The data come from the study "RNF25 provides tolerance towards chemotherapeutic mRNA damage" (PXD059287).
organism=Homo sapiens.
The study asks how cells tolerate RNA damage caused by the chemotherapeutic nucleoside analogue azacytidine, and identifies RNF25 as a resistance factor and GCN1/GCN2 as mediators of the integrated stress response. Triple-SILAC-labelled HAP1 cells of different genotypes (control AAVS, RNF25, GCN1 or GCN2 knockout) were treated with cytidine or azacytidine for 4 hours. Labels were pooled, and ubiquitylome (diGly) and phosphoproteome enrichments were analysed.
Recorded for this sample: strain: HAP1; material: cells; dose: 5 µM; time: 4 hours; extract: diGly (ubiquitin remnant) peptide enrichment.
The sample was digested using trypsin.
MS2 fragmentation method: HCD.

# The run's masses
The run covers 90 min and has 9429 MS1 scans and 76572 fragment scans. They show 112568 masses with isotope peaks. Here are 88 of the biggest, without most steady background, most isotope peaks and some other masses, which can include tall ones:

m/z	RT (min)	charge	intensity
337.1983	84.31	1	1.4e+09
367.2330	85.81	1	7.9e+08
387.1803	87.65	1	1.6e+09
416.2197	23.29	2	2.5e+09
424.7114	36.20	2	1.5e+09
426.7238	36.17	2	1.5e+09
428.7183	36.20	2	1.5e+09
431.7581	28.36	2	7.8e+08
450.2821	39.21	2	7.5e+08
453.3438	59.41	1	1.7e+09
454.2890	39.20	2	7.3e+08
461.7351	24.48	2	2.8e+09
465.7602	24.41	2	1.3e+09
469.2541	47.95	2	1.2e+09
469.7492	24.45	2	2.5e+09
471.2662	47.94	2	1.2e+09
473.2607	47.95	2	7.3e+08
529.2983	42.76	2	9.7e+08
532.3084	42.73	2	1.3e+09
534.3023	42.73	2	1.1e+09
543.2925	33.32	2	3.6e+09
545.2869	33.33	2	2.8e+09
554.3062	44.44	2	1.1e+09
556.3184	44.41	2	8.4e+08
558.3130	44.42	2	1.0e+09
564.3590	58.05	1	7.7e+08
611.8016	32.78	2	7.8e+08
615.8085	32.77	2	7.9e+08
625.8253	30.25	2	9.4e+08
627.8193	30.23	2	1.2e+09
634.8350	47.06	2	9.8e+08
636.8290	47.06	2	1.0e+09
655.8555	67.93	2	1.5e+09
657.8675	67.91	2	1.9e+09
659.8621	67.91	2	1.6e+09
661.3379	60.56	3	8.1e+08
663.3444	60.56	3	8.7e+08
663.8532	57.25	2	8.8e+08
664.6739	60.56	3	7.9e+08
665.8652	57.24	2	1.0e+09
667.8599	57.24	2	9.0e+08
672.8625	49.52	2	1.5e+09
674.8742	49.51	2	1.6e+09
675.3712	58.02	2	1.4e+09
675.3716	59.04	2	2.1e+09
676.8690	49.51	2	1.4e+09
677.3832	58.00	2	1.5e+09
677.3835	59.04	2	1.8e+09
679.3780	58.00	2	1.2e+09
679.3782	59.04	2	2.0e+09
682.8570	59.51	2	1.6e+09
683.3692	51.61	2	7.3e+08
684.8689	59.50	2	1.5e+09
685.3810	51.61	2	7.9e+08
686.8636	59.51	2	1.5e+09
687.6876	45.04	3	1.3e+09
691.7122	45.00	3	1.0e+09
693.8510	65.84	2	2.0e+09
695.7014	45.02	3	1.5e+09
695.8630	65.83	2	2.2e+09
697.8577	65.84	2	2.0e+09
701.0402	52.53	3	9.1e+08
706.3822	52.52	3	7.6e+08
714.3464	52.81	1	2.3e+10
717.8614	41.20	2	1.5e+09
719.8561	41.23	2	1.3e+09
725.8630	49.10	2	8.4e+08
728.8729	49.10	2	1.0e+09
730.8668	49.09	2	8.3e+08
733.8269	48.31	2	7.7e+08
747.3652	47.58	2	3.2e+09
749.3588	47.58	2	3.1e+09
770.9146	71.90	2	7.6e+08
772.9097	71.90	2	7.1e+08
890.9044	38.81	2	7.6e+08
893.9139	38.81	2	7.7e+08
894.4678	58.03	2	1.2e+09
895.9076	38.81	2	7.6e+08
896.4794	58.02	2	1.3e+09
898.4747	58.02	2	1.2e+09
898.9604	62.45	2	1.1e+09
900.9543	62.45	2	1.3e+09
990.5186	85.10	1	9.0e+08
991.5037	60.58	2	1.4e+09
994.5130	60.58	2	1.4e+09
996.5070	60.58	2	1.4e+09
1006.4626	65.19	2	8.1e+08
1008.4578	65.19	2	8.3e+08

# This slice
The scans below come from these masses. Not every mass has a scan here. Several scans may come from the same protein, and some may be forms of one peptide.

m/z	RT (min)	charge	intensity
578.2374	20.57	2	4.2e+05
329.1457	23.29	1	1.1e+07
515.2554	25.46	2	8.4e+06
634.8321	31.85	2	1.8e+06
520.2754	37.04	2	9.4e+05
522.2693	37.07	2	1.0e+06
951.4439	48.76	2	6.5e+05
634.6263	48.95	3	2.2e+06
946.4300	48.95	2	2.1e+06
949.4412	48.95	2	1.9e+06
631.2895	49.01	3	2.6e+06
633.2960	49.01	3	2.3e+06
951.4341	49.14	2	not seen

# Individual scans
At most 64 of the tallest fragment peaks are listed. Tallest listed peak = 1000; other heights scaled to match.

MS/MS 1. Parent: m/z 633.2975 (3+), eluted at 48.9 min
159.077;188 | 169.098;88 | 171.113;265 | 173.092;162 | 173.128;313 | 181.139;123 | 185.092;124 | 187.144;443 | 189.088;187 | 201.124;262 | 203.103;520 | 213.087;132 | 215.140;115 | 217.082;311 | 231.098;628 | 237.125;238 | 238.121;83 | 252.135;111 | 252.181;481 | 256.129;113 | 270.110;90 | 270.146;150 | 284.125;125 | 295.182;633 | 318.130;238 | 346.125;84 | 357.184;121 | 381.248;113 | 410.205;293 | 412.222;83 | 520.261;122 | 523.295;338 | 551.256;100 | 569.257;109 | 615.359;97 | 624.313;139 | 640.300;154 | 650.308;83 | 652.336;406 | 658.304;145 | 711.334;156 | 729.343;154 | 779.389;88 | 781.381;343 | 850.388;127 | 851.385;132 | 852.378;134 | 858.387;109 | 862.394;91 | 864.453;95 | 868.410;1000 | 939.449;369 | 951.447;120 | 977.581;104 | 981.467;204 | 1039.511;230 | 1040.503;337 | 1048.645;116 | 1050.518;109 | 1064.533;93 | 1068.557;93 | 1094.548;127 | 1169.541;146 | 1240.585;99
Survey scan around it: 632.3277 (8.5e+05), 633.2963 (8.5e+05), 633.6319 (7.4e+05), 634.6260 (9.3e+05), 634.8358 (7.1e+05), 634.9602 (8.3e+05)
Peptide candidates: {"TESPATAAETASEELDNR[Label:13C(6)]": "99%"}
Peak assignments: int AS 159.077 | int PA 169.098 | int AT 173.092 | y1 181.139 | int SP 185.092 | int ES-28 189.088 | a2 203.103 | b2-18 213.087 | int ES 217.082 | b2 231.098 | int SPA-18 238.121 | int PAT-18 252.135 | int SPA 256.129 | int PAT 270.146 | y2 295.182 | b3 318.130 | int SEE 346.125 | y3 410.205 | int PATAA 412.222 | y4 523.295 | b6-18 569.257 | b7-18 640.300 | y5 652.336 | b7 658.304 | b8-18 711.334 | b8 729.343 | y6 781.381 | y7-17 851.385 | b9 858.387 | y7 868.410 | y8 939.449 | y9 1040.503 | y10 1169.541 | y11 1240.585

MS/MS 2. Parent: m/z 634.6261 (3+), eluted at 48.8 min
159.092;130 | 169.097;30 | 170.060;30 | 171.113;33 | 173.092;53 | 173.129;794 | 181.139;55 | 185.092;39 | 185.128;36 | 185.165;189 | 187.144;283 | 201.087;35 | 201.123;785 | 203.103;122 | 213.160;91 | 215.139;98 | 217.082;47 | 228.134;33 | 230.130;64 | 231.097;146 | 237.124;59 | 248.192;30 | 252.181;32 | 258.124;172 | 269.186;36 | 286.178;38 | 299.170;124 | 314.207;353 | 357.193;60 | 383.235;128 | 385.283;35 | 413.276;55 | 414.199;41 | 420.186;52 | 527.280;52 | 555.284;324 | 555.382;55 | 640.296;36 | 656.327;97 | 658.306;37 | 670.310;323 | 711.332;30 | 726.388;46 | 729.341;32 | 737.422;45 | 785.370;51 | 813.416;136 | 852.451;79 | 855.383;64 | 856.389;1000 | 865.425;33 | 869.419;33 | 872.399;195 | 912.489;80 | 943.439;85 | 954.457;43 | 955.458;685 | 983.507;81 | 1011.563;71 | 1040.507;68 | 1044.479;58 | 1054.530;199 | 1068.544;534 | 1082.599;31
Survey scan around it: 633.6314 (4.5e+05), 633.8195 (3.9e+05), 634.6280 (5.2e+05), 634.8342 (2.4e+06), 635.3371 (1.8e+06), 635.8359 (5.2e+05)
Relative to scan 1, this peptide measures about 3.99 Da heavier. Shared peaks include scan 1's b2, b7 and b8. Moved by the same mass: that scan's y1 to 185.128, y2 to 299.170, y3 to 414.199, y4 to 527.280, y5 to 656.327.
Peptide candidates: {"TESPATAAETASEELDNR[Label:13C(6)15N(4)]": "90%"}
Peak assignments: y1 185.128 | a2 203.103 | b2 231.097 | y2 299.170 | y3 414.199 | y4 527.280 | b7-18 640.296 | y5 656.327 | b7 658.306 | b8-18 711.332 | b8 729.341 | y6 785.370 | y7-17 855.383 | y7 872.399 | y8 943.439 | y9 1044.479

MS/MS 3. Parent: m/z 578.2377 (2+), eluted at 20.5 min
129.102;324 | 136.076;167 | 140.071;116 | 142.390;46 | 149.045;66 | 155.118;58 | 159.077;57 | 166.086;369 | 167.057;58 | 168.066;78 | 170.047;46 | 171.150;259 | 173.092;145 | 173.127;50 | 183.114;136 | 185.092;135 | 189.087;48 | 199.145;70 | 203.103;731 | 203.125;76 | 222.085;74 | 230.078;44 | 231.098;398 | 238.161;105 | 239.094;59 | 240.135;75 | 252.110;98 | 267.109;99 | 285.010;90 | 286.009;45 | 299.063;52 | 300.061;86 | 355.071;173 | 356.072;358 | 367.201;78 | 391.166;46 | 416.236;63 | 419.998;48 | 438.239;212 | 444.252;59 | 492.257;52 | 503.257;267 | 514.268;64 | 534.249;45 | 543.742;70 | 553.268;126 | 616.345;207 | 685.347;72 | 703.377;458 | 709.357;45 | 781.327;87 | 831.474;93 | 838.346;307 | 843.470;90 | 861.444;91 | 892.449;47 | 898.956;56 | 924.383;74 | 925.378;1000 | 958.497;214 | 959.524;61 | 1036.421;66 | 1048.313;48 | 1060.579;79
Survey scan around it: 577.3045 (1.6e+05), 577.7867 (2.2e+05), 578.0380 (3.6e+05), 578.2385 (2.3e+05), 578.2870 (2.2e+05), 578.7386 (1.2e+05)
Peptide candidates: {"TESGC[+125.0477]DAEGR[+6.0201]": "90%"}
Peak assignments: a2 203.103 | b2 231.098 | y2 238.161 | y3 367.201 | y6^2+ 391.166 | y4 438.239 | y5 553.268 | y6 781.327 | y7 838.346 | y8 925.378

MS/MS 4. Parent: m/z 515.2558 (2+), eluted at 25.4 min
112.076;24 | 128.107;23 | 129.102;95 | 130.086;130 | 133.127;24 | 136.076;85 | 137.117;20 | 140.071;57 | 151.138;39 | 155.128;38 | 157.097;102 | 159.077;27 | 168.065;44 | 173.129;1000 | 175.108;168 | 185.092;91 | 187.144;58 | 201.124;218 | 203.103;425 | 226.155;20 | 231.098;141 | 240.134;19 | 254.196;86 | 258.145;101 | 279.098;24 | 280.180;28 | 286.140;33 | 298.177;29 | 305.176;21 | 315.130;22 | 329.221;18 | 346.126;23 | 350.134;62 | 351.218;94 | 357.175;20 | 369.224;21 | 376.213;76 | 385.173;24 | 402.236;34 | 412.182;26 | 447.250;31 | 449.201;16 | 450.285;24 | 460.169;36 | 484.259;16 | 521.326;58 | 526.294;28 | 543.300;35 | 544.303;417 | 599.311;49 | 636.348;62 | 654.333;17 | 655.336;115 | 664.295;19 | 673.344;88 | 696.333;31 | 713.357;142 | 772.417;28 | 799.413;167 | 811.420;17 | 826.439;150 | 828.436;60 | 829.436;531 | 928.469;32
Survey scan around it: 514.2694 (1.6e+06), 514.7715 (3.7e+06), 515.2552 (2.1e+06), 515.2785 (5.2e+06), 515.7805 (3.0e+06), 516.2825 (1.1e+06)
Peptide candidates: {"TEYDAVAEK[Label:2H(4)]": "99%"}
Peak assignments: y1-18 133.127 | immonium Y 136.076 | y1 151.138 | a2 203.103 | b2 231.098 | y2 280.180 | int DAV 286.140 | int YDA 350.134 | y3 351.218 | int DAVA 357.175 | int YDAV 449.201 | y4 450.285 | y5 521.326 | y6 636.348 | y7 799.413 | y8 928.469

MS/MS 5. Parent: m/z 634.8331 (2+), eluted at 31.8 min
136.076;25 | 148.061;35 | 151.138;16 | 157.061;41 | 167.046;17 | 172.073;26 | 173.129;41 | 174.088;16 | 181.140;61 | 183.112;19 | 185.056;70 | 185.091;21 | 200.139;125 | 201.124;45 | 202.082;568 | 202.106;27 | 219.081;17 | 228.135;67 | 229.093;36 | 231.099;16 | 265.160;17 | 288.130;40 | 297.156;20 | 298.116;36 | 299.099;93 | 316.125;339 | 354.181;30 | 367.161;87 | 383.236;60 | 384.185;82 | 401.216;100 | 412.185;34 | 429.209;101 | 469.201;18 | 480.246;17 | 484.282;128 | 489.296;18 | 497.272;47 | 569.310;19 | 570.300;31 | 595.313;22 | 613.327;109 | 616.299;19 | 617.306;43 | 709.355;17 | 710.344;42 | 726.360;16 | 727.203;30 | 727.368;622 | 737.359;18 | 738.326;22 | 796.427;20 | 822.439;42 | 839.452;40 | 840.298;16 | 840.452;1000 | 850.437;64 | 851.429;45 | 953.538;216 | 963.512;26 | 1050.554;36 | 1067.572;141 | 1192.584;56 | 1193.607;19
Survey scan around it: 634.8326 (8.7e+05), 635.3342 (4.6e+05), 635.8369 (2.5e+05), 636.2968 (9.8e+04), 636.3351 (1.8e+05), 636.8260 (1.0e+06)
Peptide candidates: {"SNNIINETTTR[Label:13C(6)]": "99%"}
Peak assignments: a2 174.088 | y1 181.140 | b2-17 185.056 | int NI-28 200.139 | b2 202.082 | int NI 228.135 | int NN 229.093 | int ET 231.099 | y2-17 265.160 | a3 288.130 | b3-18 298.116 | b3-17 299.099 | b3 316.125 | y3 383.236 | a4 401.216 | b4-17 412.185 | b4 429.209 | y4 484.282 | y5-18 595.313 | y5 613.327 | y6-18 709.355 | y6-17 710.344 | y6 727.368 | y7-18 822.439 | y7 840.452 | y8 953.538 | y9-17 1050.554 | y9 1067.572

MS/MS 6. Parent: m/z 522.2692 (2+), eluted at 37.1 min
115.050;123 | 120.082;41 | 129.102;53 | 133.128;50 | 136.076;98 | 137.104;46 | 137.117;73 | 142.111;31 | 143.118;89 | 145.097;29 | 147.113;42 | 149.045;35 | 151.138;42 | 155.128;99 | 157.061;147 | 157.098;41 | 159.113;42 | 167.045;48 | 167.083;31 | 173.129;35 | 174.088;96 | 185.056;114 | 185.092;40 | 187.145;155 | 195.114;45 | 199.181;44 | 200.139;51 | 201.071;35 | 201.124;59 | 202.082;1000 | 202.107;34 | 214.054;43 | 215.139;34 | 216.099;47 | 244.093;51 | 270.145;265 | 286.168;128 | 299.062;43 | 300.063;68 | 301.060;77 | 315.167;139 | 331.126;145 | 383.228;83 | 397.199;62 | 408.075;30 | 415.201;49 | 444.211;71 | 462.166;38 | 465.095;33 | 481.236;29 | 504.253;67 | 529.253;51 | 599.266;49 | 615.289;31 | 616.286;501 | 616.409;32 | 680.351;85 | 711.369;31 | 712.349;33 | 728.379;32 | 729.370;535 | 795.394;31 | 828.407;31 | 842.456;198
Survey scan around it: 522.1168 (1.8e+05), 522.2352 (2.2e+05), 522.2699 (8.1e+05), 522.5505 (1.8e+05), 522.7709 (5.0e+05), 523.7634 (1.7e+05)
Peptide candidates: {"SNILSNEMK[Label:13C(6)15N(2)]": "99%"}
Peak assignments: y1-18 137.117 | y1 155.128 | int LS-28 173.129 | a2 174.088 | b2-17 185.056 | int LS 201.124 | b2 202.082 | int NE-28 216.099 | int NE 244.093 | y2 286.168 | b3 315.167 | int SNE 331.126 | y3-18 397.199 | int LSNE 444.211 | int SNEM 462.166 | y4 529.253 | y5-17 599.266 | y5 616.286 | y6-17 712.349 | y6 729.370 | y7 842.456

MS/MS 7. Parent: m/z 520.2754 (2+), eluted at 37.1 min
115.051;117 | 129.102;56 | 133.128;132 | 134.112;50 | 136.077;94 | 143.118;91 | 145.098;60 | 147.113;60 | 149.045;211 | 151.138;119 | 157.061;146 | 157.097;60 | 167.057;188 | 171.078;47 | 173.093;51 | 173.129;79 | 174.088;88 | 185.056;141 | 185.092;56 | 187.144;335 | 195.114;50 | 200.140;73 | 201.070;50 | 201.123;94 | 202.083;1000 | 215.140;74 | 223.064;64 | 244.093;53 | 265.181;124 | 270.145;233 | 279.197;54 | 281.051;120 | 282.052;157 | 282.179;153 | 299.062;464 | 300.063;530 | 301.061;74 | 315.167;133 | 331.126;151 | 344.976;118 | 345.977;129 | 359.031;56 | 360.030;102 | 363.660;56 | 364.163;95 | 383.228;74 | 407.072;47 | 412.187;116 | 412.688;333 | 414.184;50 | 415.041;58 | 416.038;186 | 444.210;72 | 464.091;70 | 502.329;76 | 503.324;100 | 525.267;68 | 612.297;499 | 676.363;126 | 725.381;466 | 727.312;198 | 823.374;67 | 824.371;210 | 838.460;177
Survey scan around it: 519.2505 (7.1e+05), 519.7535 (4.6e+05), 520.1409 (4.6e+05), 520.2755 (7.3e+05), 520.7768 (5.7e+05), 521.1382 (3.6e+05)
Relative to scan 6, this peptide measures about 3.99 Da lighter. Shared peaks include that scan's b2 and b3. Moved by the same mass: scan 6's y1 to 151.138, y2 to 282.179, y4 to 525.267, y5 to 612.297, y6 to 725.381.
Peptide candidates: {"SNILSNEMK[Label:2H(4)]": "99%"}
Peak assignments: y1-18 133.128 | y1-17 134.112 | y1 151.138 | a2 174.088 | b2-17 185.056 | b2 202.083 | y2 282.179 | b3 315.167 | int SNE 331.126 | int LSNE 444.210 | y4 525.267 | y5 612.297 | y6 725.381 | y7 838.460

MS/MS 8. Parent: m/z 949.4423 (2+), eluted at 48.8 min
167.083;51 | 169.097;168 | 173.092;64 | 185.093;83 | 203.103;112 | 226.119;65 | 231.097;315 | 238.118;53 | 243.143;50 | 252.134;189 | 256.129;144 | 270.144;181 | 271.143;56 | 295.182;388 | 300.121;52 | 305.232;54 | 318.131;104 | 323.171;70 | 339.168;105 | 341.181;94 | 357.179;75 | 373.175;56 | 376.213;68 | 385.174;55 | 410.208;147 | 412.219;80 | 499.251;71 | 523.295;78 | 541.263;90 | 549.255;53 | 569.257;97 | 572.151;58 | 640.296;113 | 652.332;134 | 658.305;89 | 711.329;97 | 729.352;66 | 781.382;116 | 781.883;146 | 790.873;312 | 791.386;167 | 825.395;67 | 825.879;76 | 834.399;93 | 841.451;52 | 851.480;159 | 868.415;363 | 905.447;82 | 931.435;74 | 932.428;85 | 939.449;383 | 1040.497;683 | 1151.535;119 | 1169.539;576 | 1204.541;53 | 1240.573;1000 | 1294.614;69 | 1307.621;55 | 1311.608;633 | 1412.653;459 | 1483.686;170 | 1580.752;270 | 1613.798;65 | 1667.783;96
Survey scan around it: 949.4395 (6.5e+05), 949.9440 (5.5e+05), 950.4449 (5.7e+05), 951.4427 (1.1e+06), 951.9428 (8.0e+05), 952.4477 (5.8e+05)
Same neutral mass as scan 1, at another charge and at about the same time. The peaks in common include scan 1's y4, y5, y6, y7, y8, y9, y10 and y11.
Peptide candidates: {"TESPATAAETASEELDNR[Label:13C(6)]": "99%"}
Peak assignments: int SP-18 167.083 | int PA 169.097 | int AT 173.092 | int SP 185.093 | a2 203.103 | b2 231.097 | int SPA-18 238.118 | int PAT-18 252.134 | int SPA 256.129 | int PAT 270.144 | y2 295.182 | b3-18 300.121 | b3 318.131 | int PATA 341.181 | int SPAT 357.179 | int TAAE 373.175 | int ESPA 385.174 | y3 410.208 | int PATAA 412.219 | y4 523.295 | int PATAAE 541.263 | b6-18 569.257 | b7-18 640.296 | y5 652.332 | b7 658.305 | b8-18 711.329 | b8 729.352 | y6 781.382 | y15-18^2+ 781.883 | y15^2+ 790.873 | y16-18^2+ 825.395 | y16-17^2+ 825.879 | y16^2+ 834.399 | y7 868.415 | y8 939.449 | y9 1040.497 | y10-18 1151.535 | y10 1169.539 | y11 1240.573 | y12 1311.608 | y13 1412.653 | y14 1483.686 | y15 1580.752 | y16 1667.783

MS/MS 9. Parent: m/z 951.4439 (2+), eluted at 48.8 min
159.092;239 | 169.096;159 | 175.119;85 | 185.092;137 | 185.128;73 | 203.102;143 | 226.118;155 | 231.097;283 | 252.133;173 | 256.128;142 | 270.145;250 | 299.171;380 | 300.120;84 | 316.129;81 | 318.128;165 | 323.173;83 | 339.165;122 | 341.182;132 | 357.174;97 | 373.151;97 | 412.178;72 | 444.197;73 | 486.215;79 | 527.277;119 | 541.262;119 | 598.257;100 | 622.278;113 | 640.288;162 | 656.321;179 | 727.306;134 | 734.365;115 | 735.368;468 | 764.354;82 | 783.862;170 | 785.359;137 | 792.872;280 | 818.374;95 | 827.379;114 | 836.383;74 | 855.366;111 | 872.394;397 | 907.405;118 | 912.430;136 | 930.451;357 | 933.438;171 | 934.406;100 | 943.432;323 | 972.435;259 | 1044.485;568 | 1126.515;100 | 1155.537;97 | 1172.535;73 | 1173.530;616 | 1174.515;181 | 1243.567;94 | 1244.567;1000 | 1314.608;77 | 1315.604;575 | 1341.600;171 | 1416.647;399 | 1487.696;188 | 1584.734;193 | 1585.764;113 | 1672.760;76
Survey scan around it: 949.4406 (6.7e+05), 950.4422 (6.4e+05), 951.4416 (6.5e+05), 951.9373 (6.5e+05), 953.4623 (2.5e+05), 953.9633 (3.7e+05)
Same neutral mass as scan 2, in a different charge state and at about the same time. The peaks in common include scan 2's y1, y2, y4, y5, y6, y7, y8 and y9.
Peptide candidates: {"TESPATAAETASEELDNR[Label:13C(6)15N(4)]": "90%"}
Peak assignments: int PA 169.096 | int SP 185.092 | y1 185.128 | a2 203.102 | b2 231.097 | int PAT-18 252.133 | int SPA 256.128 | int PAT 270.145 | y2 299.171 | b3-18 300.120 | b3 318.128 | int PATA 341.182 | int SPAT 357.174 | b5 486.215 | y4 527.277 | int PATAAE 541.262 | b7-18 640.288 | y5 656.321 | y15-18^2+ 783.862 | y6 785.359 | y15^2+ 792.872 | y16-18^2+ 827.379 | y16^2+ 836.383 | y7-17 855.366 | y7 872.394 | y8 943.432 | y9 1044.485 | y10-18 1155.537 | y10 1173.530 | y11 1244.567 | y12 1315.604 | y13 1416.647 | y14 1487.696 | y15 1584.734

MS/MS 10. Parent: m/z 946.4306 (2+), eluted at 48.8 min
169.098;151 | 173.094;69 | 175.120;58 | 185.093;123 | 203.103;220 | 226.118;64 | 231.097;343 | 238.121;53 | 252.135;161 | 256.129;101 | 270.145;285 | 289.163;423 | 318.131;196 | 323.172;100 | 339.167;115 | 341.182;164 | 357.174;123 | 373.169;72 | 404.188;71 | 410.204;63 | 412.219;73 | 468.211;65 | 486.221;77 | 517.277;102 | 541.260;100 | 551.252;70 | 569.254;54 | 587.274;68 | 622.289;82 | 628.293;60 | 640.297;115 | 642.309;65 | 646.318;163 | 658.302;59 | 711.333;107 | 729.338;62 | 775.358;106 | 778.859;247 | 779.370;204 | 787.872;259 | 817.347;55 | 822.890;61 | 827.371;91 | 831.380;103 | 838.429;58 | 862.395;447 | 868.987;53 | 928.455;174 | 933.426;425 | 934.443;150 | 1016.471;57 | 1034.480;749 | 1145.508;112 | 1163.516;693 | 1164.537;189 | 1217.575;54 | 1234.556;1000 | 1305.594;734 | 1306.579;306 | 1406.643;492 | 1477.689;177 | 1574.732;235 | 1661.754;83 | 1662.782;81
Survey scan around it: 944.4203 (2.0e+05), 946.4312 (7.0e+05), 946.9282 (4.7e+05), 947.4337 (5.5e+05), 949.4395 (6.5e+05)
Against scan 8, the neutral mass is about 6.02 Da lighter. Shared peaks include that scan's b2, b3, b7 and b8. Moved by the same mass: scan 8's y2 to 289.163, y3 to 404.188, y4 to 517.277, y5 to 646.318, y6 to 775.358.
Peptide candidates: {"TESPATAAETASEELDNR": "99%"}
Peak assignments: int PA 169.098 | int AT 173.094 | y1 175.120 | int SP 185.093 | a2 203.103 | b2 231.097 | int SPA-18 238.121 | int PAT-18 252.135 | int SPA 256.129 | int PAT 270.145 | y2 289.163 | b3 318.131 | int PATA 341.182 | y3 404.188 | int PATAA 412.219 | b5-18 468.211 | b5 486.221 | y4 517.277 | int PATAAE 541.260 | b6-18 569.254 | b6 587.274 | y5-18 628.293 | b7-18 640.297 | y5 646.318 | b7 658.302 | b8-18 711.333 | b8 729.338 | y6 775.358 | y15-18^2+ 778.859 | y15-17^2+ 779.370 | y15^2+ 787.872 | y16^2+ 831.380 | y7 862.395 | y8 933.426 | y9-18 1016.471 | y9 1034.480 | y10-18 1145.508 | y10 1163.516 | y11 1234.556 | y12 1305.594 | y13 1406.643 | y14 1477.689 | y15 1574.732 | y16 1661.754

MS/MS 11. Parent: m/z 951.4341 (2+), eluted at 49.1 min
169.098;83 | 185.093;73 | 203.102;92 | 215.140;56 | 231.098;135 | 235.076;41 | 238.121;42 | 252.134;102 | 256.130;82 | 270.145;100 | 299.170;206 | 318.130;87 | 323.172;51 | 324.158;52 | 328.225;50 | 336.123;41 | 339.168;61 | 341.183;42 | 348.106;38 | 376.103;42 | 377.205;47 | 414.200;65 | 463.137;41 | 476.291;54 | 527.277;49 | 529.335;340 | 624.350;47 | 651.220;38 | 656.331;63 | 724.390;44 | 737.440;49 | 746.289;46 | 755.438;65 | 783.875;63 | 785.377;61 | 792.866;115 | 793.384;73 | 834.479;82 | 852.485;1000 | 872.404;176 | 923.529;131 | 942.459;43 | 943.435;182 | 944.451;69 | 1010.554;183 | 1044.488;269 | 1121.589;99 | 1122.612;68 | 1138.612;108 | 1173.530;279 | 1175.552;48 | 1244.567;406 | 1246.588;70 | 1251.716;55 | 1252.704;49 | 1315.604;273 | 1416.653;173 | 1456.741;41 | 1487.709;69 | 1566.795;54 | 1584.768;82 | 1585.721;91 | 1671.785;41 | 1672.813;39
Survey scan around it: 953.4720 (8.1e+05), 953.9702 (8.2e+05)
Same neutral mass as scan 2, at another charge and at about the same time. Recurring here: that scan's y2, y3, y4, y5, y6, y7, y8 and y9.
Peptide candidates: {"TESPATAAETASEELDNR[Label:13C(6)15N(4)]": "99%"}
Peak assignments: int PA 169.098 | int SP 185.093 | a2 203.102 | b2 231.098 | int SPA-18 238.121 | int PAT-18 252.134 | int SPA 256.130 | int PAT 270.145 | y2 299.170 | b3 318.130 | int PATA 341.183 | y3 414.200 | y4 527.277 | y5 656.331 | y15-18^2+ 783.875 | y6 785.377 | y15^2+ 792.866 | y7 872.404 | y8 943.435 | y9 1044.488 | y10 1173.530 | y11 1244.567 | y12 1315.604 | y13 1416.653 | y14 1487.709 | y15 1584.768 | y16 1671.785

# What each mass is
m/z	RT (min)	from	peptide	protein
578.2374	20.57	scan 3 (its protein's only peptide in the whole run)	TESGC[+125.0477]DAEGR[+6.0201]	KLRG2 (rests on one peptide)
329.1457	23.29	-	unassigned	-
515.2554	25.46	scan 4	TEYDAVAEK[Label:2H(4)]	SMC4
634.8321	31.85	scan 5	SNNIINETTTR[Label:13C(6)]	SMC4
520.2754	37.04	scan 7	SNILSNEMK[Label:2H(4)]	SMC4
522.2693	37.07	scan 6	SNILSNEMK[Label:13C(6)15N(2)]	SMC4
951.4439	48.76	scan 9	TESPATAAETASEELDNR[Label:13C(6)15N(4)]	SMC4
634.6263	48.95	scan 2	TESPATAAETASEELDNR[Label:13C(6)15N(4)]	SMC4
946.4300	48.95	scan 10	TESPATAAETASEELDNR	SMC4
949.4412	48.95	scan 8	TESPATAAETASEELDNR[Label:13C(6)]	SMC4
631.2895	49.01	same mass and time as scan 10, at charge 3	TESPATAAETASEELDNR	SMC4
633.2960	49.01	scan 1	TESPATAAETASEELDNR[Label:13C(6)]	SMC4
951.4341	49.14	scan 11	TESPATAAETASEELDNR[Label:13C(6)15N(4)]	SMC4

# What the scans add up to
- Scans 1, 2, 4, 5, 6, 7, 8, 9, 10 and 11: 4 peptides of Structural maintenance of chromosomes protein 4 (SMC4, Q9NTJ3). These scans cover residues 39-56, 355-363, 435-445 and 868-876 of its 1288 residues.